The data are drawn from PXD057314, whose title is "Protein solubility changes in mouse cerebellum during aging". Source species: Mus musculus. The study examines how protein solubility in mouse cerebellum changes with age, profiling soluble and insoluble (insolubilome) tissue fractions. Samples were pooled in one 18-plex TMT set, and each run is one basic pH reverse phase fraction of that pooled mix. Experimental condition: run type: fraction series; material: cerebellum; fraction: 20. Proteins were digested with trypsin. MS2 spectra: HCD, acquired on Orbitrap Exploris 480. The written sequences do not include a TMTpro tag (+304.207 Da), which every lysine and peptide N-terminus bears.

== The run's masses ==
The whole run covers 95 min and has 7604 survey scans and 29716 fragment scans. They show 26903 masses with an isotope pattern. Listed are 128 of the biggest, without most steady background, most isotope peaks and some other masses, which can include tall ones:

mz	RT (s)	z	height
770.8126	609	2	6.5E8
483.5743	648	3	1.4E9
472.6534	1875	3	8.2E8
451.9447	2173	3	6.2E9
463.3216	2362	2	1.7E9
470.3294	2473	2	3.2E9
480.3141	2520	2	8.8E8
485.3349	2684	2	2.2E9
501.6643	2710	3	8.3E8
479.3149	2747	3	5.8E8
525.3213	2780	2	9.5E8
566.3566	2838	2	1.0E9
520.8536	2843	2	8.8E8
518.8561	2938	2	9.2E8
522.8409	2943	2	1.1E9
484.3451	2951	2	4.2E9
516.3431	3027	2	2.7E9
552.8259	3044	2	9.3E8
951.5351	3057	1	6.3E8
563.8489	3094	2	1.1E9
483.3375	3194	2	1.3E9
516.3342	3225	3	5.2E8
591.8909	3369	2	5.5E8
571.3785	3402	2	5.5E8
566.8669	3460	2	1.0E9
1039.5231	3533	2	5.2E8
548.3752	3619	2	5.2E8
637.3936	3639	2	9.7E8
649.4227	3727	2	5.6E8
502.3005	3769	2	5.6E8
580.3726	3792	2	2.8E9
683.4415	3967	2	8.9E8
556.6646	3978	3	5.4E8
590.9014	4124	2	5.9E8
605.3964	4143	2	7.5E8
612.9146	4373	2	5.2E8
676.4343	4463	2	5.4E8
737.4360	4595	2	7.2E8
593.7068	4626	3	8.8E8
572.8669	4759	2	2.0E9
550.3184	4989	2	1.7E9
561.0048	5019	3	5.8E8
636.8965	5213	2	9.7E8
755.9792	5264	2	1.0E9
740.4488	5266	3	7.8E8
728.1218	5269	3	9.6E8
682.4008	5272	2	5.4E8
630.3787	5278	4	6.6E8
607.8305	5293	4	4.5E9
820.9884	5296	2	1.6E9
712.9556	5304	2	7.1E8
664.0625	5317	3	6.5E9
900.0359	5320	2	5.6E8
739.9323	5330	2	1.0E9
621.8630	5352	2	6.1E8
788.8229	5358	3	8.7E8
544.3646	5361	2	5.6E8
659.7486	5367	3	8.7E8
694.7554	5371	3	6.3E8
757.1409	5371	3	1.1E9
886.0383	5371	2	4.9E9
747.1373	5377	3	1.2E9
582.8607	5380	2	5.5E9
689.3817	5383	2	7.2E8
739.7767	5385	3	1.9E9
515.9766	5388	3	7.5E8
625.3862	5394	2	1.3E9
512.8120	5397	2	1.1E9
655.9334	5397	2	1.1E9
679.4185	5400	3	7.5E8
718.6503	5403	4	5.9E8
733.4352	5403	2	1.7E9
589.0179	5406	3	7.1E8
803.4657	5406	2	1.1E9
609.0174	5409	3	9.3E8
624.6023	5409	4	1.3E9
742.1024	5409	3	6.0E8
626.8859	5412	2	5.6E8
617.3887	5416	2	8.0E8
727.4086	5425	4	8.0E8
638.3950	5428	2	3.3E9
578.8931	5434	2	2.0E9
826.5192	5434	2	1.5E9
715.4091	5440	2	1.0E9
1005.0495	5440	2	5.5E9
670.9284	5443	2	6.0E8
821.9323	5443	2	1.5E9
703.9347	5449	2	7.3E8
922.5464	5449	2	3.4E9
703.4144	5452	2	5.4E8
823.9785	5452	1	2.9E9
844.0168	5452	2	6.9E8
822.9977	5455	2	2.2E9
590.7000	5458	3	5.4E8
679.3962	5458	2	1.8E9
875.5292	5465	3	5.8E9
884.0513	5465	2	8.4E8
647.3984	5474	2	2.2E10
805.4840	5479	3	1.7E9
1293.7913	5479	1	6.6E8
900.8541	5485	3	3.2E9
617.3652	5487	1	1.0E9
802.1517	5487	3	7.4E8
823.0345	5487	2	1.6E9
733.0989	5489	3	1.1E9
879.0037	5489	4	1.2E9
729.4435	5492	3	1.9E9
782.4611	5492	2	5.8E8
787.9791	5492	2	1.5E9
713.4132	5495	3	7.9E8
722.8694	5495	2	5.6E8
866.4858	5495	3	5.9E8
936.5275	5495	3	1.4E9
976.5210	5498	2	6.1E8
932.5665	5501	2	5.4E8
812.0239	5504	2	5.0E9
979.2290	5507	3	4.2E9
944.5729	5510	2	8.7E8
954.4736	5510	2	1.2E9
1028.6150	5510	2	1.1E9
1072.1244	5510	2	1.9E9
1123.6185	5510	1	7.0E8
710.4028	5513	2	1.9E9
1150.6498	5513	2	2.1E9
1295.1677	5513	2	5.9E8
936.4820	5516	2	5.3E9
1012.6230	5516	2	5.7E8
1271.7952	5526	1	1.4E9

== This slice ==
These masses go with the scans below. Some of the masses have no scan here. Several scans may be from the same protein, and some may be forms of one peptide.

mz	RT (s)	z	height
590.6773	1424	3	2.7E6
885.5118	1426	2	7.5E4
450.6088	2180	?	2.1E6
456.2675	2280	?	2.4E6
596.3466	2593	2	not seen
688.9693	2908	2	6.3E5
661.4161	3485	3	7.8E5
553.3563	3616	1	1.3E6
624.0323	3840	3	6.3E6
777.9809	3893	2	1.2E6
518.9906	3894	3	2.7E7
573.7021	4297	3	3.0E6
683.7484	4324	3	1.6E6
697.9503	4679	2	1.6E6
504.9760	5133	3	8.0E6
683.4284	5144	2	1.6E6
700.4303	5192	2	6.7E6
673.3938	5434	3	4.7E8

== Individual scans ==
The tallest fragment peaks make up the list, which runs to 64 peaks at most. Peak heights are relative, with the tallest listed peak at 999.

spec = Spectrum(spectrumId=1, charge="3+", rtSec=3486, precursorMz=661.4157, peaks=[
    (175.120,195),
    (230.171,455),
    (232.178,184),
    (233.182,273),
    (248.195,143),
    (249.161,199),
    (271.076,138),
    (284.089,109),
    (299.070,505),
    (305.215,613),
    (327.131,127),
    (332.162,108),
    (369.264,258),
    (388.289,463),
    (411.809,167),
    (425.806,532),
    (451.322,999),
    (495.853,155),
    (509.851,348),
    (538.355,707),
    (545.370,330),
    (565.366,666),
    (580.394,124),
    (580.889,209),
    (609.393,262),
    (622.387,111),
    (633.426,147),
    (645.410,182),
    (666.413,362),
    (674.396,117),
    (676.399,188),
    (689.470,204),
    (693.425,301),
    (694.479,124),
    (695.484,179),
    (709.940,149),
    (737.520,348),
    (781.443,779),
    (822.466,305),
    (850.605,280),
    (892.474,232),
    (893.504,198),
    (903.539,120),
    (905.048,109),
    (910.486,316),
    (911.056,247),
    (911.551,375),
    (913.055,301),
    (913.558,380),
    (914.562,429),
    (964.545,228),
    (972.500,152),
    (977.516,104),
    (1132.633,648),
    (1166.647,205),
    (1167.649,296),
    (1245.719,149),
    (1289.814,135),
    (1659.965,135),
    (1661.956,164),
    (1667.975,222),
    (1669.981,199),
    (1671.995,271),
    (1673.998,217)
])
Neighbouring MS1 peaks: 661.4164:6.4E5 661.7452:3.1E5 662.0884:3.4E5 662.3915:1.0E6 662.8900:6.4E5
Proposed sequence: KLPAAAEQNK
Conf.: 0.99
Source protein: Synaptotagmin-like protein 2 (Sytl2, Q99N50)
Ions assigned: whole tag = 305.215; b1^2+ = 369.264; b2^2+ = 425.806; y1 = 451.322; b4^2+ = 509.851; b5^2+ = 545.370; y2 = 565.366; b6^2+ = 580.889; b7^2+ = 645.410; y3-NH3 = 676.399; y3 = 693.425; b1 = 737.520; y4 = 822.466; b2 = 850.605; y5 = 893.504; y6 = 964.545; y8 = 1132.633; y9 = 1245.719; b7 = 1289.814

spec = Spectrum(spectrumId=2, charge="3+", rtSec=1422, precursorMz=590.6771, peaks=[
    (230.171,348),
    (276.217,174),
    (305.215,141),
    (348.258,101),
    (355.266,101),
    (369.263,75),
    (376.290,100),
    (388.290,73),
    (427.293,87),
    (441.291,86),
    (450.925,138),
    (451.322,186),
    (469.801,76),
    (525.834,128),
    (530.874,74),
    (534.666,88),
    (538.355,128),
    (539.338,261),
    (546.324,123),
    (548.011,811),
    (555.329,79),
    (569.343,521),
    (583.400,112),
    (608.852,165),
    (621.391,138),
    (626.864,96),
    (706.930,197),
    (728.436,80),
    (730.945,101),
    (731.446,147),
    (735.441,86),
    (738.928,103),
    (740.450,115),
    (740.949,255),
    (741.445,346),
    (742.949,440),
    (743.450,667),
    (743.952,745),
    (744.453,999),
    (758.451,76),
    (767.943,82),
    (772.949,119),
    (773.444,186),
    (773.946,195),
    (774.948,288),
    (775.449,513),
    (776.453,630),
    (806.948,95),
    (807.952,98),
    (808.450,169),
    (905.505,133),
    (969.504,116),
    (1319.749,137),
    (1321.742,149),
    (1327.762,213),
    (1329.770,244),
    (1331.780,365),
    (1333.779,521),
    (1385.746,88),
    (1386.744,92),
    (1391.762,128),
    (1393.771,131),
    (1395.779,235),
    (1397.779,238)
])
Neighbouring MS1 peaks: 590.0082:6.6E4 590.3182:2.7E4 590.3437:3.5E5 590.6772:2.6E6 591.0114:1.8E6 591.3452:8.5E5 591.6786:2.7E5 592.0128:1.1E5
Proposed sequence: KGSGM(ox)M(ox)SK
Conf.: 0.90
Source protein: Calretinin (Calb2, Q08331)
Ions assigned: whole tag = 305.215; b1^2+ = 369.263; b3^2+ = 441.291; y1 = 451.322; b4^2+ = 469.801; y2 = 538.355; precursor-CH4SO^3+ = 569.343; y3-CH4SO = 621.391; y7-CH4SO = 969.504

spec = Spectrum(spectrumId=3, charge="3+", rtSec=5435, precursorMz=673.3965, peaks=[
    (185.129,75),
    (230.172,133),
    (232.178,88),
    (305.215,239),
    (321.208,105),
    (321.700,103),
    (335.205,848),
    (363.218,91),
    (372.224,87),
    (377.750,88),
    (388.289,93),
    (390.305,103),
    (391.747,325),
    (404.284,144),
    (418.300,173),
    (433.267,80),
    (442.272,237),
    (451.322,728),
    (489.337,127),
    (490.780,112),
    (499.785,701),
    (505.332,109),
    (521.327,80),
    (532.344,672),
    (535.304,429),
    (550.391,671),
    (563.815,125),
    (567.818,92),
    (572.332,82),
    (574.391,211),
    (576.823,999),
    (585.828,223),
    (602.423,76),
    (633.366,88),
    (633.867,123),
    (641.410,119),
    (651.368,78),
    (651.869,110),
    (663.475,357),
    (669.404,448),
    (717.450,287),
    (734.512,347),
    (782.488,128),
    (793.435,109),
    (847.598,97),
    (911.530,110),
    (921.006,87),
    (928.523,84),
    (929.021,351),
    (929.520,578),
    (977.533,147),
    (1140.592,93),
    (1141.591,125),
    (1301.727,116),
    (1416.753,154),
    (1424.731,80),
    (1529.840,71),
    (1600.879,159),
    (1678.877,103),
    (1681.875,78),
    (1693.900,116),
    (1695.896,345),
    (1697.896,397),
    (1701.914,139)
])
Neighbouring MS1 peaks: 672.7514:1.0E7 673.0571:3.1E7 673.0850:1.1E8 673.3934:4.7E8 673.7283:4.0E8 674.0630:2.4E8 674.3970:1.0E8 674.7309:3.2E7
Proposed sequence: LALDMEISAYRK
Conf.: 0.99
Source protein: Lamin-B2 (Lmnb2, P21619) (or a close relative)
Ions assigned: whole tag = 305.215; a1 = 390.305; b1 = 418.300; y1 = 451.322; b2 = 489.337; y6^2+ = 521.327; b3 = 602.423; y8^2+ = 651.368; y8^2+ 13C = 651.869; b4 = 717.450; y5-NH3 = 911.530; b6 = 977.533; y8 = 1301.727; y9 = 1416.753; y10 = 1529.840; y11 = 1600.879

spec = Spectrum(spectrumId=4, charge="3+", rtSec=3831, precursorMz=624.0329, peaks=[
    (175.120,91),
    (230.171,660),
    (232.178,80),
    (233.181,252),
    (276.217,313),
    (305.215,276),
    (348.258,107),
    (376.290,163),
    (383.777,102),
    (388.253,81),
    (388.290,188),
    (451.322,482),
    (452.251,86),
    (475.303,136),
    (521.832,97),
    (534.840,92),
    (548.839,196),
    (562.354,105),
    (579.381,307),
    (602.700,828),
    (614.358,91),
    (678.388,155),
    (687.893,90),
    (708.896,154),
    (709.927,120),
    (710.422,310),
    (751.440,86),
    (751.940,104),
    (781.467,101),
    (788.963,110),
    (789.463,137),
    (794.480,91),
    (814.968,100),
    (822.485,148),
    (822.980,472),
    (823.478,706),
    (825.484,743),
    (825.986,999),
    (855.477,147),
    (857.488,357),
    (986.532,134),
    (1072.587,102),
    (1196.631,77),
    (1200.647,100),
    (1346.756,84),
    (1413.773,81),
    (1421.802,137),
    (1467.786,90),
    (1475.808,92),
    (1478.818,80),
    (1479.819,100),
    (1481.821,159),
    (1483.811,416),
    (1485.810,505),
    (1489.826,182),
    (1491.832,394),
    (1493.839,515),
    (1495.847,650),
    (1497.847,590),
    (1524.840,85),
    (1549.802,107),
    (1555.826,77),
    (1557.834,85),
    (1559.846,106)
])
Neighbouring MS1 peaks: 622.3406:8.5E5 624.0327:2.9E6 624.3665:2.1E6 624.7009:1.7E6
Proposed sequence: M(ox)KEFMQK
Conf.: 0.90
Source protein: Calretinin (Calb2, Q08331)
Ions assigned: whole tag = 305.215; y1 = 451.322; b1 = 452.251; y2-NH3 = 562.354; y2 = 579.381; precursor-CH4SO^3+ = 602.700; y6^2+ = 709.927; y3 = 710.422; y4 = 857.488; y5 = 986.532

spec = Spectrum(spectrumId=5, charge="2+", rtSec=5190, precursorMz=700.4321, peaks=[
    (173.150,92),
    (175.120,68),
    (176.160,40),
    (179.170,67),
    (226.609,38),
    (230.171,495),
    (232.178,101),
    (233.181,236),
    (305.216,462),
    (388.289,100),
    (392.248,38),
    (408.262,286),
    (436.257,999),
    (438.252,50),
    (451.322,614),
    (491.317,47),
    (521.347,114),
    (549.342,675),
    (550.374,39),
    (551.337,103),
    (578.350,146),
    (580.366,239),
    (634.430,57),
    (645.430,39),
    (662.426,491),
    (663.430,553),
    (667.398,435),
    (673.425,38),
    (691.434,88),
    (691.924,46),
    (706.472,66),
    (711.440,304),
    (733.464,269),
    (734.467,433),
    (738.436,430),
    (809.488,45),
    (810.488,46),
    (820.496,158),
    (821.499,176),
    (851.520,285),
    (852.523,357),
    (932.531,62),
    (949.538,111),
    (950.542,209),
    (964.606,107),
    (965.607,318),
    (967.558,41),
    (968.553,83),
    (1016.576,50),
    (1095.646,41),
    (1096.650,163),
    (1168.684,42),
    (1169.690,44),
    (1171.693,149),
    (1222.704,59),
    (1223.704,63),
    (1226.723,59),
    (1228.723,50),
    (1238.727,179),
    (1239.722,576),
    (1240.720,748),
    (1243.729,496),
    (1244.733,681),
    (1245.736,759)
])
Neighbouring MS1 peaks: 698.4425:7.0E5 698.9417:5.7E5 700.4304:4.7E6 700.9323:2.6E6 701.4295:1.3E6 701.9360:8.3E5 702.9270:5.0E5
Proposed sequence: MILASEK
Conf.: 0.99
Source protein: Pre-mRNA-splicing factor ATP-dependent RNA helicase DHX16 (mKIAA0577, Q80TX4)
Ions assigned: whole tag = 305.216; a1 = 408.262; b1 = 436.257; y1 = 451.322; a2 = 521.347; b2 = 549.342; y2 = 580.366; a3 = 634.430; b3 = 662.426; y3 = 667.398; precursor-NH3^2+ = 691.924; b4 = 733.464; y4 = 738.436; b5 = 820.496; y5 = 851.520; b6 = 949.538; y6 = 964.606

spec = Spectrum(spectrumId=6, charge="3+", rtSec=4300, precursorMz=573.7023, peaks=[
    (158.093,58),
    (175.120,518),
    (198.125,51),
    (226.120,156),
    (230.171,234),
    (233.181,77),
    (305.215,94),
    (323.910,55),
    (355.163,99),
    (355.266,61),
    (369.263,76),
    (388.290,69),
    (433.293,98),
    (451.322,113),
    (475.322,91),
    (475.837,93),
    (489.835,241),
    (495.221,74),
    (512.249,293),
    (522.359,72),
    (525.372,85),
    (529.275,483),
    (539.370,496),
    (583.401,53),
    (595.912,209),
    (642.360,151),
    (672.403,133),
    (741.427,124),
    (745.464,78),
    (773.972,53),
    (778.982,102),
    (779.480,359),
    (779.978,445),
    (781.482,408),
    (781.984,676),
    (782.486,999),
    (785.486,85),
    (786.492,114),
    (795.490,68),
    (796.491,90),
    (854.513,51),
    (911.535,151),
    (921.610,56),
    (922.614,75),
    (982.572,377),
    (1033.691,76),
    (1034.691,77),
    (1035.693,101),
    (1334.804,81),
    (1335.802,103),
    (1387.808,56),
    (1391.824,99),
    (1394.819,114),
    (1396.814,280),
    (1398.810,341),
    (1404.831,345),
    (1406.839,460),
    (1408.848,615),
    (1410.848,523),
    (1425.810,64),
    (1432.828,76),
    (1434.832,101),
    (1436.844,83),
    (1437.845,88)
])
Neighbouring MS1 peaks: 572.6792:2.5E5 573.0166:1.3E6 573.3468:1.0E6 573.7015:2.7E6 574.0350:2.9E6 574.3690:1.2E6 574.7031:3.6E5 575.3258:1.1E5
Proposed sequence: KAGLVIPQER
Conf.: 0.99
Source protein: Large ribosomal subunit protein mL45 (Mrpl45, Q9D0Q7)
Ions assigned: y1-NH3 = 158.093; y1 = 175.120; whole tag = 305.215; int. PQE = 355.163; b1^2+ = 369.263; b3^2+ = 433.293; b4^2+ = 489.835; y4-NH3 = 512.249; y4 = 529.275; b5^2+ = 539.370; b6^2+ = 595.912; y5 = 642.360; y6 = 741.427; y7 = 854.513; y8 = 911.535; y9 = 982.572

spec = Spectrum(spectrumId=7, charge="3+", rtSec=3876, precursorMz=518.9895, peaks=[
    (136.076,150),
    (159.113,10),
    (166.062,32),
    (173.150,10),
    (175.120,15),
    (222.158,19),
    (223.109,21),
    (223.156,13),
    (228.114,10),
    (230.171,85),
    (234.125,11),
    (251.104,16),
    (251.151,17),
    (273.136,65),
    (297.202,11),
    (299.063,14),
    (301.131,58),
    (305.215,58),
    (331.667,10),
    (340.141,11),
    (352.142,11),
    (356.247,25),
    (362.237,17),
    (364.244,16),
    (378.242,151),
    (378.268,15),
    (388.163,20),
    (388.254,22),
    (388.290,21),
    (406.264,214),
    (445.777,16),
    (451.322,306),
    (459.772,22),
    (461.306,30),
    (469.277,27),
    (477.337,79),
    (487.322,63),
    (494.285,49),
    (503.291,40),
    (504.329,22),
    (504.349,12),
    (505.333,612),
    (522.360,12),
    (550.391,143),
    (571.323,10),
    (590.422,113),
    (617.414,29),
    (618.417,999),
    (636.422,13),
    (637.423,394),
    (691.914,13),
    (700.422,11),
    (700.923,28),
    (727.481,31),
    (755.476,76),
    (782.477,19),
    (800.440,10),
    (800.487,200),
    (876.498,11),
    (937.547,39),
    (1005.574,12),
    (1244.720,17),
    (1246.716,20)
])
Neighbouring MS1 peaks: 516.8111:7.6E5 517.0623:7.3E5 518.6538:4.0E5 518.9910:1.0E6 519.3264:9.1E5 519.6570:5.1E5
Proposed sequence: TVIHYSVK
Conf.: 0.99
Source protein: Cysteine sulfinic acid decarboxylase (Csad, Q9DBE0)
Ions assigned: immonium Y = 136.076; int. YS-CO = 223.109; int. IH-CO = 223.156; int. YS = 251.104; int. IH = 251.151; int. HY-CO = 273.136; int. HY = 301.131; whole tag = 305.215; b4^2+ = 378.242; a1 = 378.268; int. HYS = 388.163; b1 = 406.264; y1 = 451.322; b5^2+ = 459.772; y5^2+ = 469.277; a2 = 477.337; b2-H2O = 487.322; b6-H2O^2+ = 494.285; b6^2+ = 503.291; b2 = 505.333; y2 = 550.391; a3 = 590.422; b3 = 618.417; y3 = 637.423; a4 = 727.481; b4 = 755.476; y4-H2O = 782.477; y4 = 800.487; y5 = 937.547; b6 = 1005.574

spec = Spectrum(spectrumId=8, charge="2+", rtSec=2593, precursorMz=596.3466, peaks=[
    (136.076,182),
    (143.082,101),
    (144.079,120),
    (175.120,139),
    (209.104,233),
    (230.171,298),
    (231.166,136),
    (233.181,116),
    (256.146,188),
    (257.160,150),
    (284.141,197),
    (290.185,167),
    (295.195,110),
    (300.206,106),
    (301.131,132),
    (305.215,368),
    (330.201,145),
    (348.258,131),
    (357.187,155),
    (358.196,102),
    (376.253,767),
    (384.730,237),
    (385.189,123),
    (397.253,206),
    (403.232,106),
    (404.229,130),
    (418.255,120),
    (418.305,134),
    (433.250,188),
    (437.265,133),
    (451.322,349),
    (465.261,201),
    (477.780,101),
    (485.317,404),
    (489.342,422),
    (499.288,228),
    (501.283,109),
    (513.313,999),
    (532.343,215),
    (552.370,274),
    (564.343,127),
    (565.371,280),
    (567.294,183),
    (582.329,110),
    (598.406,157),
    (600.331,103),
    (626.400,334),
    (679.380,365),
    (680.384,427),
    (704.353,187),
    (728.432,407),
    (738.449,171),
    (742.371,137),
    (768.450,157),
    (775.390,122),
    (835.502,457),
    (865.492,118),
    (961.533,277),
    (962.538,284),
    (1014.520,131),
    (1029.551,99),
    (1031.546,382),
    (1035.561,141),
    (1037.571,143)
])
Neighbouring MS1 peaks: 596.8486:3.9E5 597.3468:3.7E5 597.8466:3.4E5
Proposed sequence: unidentified

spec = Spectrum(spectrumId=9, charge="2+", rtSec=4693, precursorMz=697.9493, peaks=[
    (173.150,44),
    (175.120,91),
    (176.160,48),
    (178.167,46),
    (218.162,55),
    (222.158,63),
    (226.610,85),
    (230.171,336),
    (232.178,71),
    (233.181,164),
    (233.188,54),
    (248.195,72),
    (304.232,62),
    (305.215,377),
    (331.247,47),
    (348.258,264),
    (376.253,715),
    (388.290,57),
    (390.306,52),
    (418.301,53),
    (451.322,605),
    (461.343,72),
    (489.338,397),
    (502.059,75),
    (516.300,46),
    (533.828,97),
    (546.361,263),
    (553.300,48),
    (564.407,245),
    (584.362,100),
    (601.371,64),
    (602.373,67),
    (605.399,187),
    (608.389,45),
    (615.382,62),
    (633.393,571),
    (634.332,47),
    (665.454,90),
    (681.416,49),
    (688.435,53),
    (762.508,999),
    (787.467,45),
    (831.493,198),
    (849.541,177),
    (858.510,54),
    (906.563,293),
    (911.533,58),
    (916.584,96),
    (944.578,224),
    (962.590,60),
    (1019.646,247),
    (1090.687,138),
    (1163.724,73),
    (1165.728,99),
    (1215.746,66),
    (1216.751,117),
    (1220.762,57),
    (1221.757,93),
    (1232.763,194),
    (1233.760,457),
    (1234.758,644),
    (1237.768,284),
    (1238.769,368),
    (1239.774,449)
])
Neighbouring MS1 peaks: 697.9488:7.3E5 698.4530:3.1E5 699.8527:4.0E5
Proposed sequence: ALGSPTLK
Conf.: 0.99
Source protein: Protein FAM110B (Fam110b, Q8C739)
Ions assigned: whole tag = 305.215; a1 = 348.258; b1 = 376.253; y1 = 451.322; a2 = 461.343; b2 = 489.338; b3 = 546.361; y2 = 564.407; a4 = 605.399; b4-H2O = 615.382; b4 = 633.393; y3 = 665.454; y4 = 762.508; b6 = 831.493; y5 = 849.541; y6 = 906.563; a7 = 916.584; b7 = 944.578; y7 = 1019.646

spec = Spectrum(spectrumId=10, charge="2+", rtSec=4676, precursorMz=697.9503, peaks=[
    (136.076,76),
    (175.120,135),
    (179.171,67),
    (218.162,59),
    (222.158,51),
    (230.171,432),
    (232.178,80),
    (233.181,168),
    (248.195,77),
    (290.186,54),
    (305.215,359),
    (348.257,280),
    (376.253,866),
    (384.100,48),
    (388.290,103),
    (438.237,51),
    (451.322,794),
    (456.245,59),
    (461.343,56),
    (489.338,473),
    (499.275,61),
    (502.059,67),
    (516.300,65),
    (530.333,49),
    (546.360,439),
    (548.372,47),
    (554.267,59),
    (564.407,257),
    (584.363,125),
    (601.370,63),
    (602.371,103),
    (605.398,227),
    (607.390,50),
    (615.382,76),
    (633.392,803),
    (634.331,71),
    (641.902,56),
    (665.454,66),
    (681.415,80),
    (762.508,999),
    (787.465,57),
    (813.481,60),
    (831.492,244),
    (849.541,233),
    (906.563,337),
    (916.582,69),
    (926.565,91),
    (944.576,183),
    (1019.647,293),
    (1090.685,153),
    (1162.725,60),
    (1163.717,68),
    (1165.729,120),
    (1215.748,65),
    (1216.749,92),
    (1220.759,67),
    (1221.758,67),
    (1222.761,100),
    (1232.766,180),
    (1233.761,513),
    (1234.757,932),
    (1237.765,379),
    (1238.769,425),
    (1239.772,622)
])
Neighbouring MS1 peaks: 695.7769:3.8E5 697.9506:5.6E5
The same precursor as scan 9 and at about the same time. Shared peaks include that scan's b7, y1, y2, y3, y4, y5, y6 and y7.
Proposed sequence: ALGSPTLK
Conf.: 0.99
Source protein: Protein FAM110B (Fam110b, Q8C739)
Ions assigned: whole tag = 305.215; a1 = 348.257; b1 = 376.253; y1 = 451.322; a2 = 461.343; b2 = 489.338; b3 = 546.360; y2 = 564.407; a4 = 605.398; b4-H2O = 615.382; b4 = 633.392; y3 = 665.454; y4 = 762.508; b6-H2O = 813.481; b6 = 831.492; y5 = 849.541; y6 = 906.563; a7 = 916.582; b7-H2O = 926.565; b7 = 944.576; y7 = 1019.647

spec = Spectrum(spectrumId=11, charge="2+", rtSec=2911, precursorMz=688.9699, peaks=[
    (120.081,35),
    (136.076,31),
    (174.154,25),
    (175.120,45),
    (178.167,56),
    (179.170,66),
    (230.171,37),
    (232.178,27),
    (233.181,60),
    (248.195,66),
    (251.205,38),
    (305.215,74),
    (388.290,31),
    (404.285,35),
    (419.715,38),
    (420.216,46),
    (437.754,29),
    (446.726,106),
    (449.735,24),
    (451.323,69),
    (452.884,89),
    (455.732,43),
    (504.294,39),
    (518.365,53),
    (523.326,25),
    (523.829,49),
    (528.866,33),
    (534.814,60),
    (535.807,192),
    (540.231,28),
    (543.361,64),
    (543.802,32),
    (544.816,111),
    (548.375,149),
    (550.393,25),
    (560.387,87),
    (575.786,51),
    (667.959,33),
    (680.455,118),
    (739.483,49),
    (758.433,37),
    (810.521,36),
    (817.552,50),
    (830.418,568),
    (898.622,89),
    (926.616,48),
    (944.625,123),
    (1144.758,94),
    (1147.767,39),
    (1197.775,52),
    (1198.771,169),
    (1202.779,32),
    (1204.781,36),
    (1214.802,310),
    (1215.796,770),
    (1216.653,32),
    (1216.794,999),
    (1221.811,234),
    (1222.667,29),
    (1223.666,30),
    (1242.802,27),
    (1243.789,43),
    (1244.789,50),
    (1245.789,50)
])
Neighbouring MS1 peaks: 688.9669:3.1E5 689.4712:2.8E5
Proposed sequence: VRPVAVK
Conf.: 0.50
Source protein: High affinity cGMP-specific 3',5'-cyclic phosphodiesterase 9A (Pde9a, O70628), if the peptide is right
Ions assigned: whole tag = 305.215; b1 = 404.285; y1 = 451.323; b2-NH3 = 543.361; y2 = 550.393; b2 = 560.387; precursor-NH3^2+ = 680.455; b4-NH3 = 739.483; b5-NH3 = 810.521; y5 = 817.552; a6 = 898.622; b6 = 926.616

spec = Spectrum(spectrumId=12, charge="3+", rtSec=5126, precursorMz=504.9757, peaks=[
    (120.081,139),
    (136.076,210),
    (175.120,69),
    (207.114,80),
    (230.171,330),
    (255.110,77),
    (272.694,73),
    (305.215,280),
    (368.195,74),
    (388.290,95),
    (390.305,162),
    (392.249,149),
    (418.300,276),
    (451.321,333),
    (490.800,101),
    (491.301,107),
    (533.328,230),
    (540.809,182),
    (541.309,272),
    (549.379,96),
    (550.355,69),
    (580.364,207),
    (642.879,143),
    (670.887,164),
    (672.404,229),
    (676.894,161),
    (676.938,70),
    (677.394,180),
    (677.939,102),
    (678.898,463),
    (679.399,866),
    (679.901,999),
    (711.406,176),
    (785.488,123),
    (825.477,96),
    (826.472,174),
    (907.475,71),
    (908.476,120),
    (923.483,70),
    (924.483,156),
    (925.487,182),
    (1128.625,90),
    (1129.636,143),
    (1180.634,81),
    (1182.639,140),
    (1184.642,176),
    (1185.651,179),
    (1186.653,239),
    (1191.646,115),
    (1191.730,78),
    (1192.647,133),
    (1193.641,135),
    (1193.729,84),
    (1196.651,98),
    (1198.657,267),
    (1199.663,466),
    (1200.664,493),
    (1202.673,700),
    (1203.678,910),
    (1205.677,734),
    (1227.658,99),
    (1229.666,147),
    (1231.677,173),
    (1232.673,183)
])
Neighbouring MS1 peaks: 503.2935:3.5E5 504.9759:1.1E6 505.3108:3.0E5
Proposed sequence: IDRIMEK
Conf.: 0.55
Other possibilities: IDRLMEK, probability 0.35
These differ only by I and L, which have the same mass.
Source protein: Synaptosomal-associated protein 25 (Snap25, P60879) (or a close relative)
Ions assigned under the best match: whole tag = 305.215; a1 = 390.305; b1 = 418.300; y1 = 451.321; y5^2+ = 490.800; y5^2+ 13C = 491.301; b2 = 533.328; y2 = 580.364; b3-NH3 = 672.404; y3 = 711.406; b4-NH3 = 785.488

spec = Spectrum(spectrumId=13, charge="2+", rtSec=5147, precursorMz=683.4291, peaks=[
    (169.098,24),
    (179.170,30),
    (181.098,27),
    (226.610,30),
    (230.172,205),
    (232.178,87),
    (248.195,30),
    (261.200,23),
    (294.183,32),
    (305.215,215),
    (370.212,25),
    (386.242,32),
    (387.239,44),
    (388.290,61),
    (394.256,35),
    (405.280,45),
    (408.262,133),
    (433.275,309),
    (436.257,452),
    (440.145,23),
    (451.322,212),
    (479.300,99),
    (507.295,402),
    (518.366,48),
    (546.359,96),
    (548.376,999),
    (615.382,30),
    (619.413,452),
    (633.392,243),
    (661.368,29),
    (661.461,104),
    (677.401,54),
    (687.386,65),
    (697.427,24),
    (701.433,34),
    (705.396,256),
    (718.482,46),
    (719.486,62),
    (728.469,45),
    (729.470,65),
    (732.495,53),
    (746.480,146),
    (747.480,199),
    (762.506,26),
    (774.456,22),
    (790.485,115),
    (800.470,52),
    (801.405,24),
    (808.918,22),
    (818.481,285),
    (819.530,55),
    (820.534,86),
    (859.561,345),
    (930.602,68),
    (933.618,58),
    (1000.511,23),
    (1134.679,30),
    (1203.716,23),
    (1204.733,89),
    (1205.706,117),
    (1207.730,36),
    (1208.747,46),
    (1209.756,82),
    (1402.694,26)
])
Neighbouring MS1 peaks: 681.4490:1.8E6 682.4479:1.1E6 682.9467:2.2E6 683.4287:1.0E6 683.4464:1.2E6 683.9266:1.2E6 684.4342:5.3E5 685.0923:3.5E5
Proposed sequence: MAPTLPK
Conf.: 0.99
Source protein: NGFI-A-binding protein 1 (Nab1, Q61122)
Ions assigned: int. AP = 169.098; whole tag = 305.215; a1 = 408.262; b1 = 436.257; y1 = 451.322; a2 = 479.300; b2 = 507.295; y2 = 548.376; y3 = 661.461; a4 = 677.401; b4-H2O = 687.386; b4 = 705.396; y4 = 762.506; a5 = 790.485; b5-H2O = 800.470; b5 = 818.481; y5 = 859.561; y6 = 930.602
Looks chimeric with: QISLPAK (2+, m/z 682.95): b2 = 546.359; y3 = 619.413; b3 = 633.392; y4 = 732.495; b4 = 746.480; y5 = 819.530

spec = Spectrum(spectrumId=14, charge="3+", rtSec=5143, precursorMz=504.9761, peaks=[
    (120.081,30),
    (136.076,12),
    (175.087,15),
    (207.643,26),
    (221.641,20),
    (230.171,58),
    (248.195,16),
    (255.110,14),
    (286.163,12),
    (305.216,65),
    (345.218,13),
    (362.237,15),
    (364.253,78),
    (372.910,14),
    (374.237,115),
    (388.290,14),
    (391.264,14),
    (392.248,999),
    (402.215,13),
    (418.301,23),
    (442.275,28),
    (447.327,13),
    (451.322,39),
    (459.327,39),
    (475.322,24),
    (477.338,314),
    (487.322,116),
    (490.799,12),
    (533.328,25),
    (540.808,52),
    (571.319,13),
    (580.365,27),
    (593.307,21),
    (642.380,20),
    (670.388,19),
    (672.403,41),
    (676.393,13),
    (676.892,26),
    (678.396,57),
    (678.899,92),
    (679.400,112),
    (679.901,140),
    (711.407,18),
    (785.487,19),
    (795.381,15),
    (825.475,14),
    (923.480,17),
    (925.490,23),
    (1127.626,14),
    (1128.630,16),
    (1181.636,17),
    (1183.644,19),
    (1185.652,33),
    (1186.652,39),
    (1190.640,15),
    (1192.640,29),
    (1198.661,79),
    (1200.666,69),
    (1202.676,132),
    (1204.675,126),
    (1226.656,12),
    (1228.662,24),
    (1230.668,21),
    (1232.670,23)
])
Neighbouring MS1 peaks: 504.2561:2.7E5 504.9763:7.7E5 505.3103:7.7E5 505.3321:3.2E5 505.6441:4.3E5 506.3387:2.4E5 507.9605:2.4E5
Proposed sequence: IDRIMEK
Conf.: 0.55
Other possibilities: IDRLMEK, probability 0.35
These differ only by I and L, which have the same mass.
Source protein: Synaptosomal-associated protein 25 (Snap25, P60879) (or a close relative)
Ions assigned under the best match: whole tag = 305.216; b3^2+ = 345.218; b1 = 418.301; y1 = 451.322; y5^2+ = 490.799; b2 = 533.328; y2 = 580.365; b3-NH3 = 672.403; y3 = 711.407; b4-NH3 = 785.487

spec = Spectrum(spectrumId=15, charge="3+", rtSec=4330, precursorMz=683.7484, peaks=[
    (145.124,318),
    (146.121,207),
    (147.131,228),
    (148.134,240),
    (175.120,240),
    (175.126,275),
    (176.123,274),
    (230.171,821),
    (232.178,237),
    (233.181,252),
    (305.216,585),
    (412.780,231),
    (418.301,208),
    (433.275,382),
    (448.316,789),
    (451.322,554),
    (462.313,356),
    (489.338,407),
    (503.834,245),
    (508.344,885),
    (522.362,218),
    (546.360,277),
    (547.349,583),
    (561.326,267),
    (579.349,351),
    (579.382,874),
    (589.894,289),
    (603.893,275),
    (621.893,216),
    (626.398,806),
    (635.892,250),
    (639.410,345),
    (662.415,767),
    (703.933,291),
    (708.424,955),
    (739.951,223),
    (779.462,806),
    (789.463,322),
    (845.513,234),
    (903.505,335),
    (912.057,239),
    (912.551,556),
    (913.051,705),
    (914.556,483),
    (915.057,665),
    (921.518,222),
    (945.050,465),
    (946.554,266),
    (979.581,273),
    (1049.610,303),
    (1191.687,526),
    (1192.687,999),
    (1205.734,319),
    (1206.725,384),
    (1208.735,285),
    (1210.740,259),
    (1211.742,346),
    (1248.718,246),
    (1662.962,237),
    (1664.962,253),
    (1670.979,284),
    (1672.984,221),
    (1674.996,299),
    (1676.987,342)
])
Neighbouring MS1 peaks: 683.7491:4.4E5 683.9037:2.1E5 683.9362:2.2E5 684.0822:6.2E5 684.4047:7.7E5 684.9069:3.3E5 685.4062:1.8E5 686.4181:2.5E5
Proposed sequence: KSVM(ox)SLAEAGK
Conf.: 0.99
Source protein: Calretinin (Calb2, Q08331)
Ions assigned: whole tag = 305.216; b2^2+ = 412.780; y1 = 451.322; b3^2+ = 462.313; y2 = 508.344; b5^2+ = 579.349; y3 = 579.382; b6^2+ = 635.892; precursor-CH4SO^3+ = 662.415; y4 = 708.424; y5 = 779.462; y7 = 979.581; y10-CH4SO = 1248.718

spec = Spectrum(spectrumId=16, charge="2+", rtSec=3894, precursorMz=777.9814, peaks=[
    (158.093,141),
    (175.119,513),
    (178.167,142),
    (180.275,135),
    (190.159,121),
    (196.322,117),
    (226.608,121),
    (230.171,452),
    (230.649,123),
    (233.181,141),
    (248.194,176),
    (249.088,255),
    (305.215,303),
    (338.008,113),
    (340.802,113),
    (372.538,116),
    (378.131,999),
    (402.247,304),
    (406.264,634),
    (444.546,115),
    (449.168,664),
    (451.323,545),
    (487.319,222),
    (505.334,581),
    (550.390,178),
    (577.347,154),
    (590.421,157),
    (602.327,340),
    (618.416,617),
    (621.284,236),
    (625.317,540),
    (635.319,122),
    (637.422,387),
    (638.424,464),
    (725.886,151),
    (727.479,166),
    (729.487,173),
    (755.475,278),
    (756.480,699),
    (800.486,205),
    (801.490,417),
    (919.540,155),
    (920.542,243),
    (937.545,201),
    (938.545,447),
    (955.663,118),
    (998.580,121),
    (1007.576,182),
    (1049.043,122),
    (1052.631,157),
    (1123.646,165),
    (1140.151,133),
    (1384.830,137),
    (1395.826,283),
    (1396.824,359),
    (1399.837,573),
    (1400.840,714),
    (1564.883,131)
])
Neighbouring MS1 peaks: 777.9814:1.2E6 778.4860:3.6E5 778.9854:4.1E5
The same neutral mass as scan 7, in a different charge state and at about the same time. Recurring here: scan 7's b2, b3, b4, y1, y2, y3, y4 and y5.
Proposed sequence: TVIHYSVK
Conf.: 0.99
Source protein: Cysteine sulfinic acid decarboxylase (Csad, Q9DBE0)
Ions assigned: whole tag = 305.215; b1 = 406.264; y1 = 451.323; b2-H2O = 487.319; b2 = 505.334; y2 = 550.390; a3 = 590.421; b3 = 618.416; y3 = 637.422; a4 = 727.479; b4 = 755.475; y4 = 800.486; y5-H2O = 919.540; y5 = 937.545

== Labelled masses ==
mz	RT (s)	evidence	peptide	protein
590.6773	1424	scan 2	KGSGM(ox)M(ox)SK	Calb2
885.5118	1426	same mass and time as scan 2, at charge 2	KGSGM(ox)M(ox)SK	Calb2
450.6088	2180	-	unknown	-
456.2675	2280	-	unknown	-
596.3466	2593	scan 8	unknown	-
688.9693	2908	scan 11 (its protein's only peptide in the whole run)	VRPVAVK (uncertain)	Pde9a, if the peptide is right (rests on one peptide)
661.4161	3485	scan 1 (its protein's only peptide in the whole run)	KLPAAAEQNK	Sytl2 (rests on one peptide)
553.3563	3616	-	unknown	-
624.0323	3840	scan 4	M(ox)KEFMQK	Calb2
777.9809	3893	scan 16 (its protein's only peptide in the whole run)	TVIHYSVK	Csad (rests on one peptide)
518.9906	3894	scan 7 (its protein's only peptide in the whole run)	TVIHYSVK	Csad (rests on one peptide)
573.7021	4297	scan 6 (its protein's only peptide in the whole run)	KAGLVIPQER	Mrpl45 (rests on one peptide)
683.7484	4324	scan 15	KSVM(ox)SLAEAGK	Calb2
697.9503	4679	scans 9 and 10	ALGSPTLK	Fam110b
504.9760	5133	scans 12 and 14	IDRIMEK (I or L uncertain)	Snap25 (or a close relative)
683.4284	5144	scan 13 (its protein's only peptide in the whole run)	MAPTLPK	Nab1 (rests on one peptide)
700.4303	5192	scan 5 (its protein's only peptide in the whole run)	MILASEK	Pre-mRNA-splicing factor ATP-dependent RNA helicase DHX16 (Q80TX4) (rests on one peptide)
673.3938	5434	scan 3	LALDMEISAYRK	Lmnb2 (or a close relative)

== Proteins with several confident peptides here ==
- Scans 2, 4 and 15: 3 peptides of Calretinin (Calb2, Q08331). These scans cover residues 53-60, 68-74 and 245-255 of its 271 residues.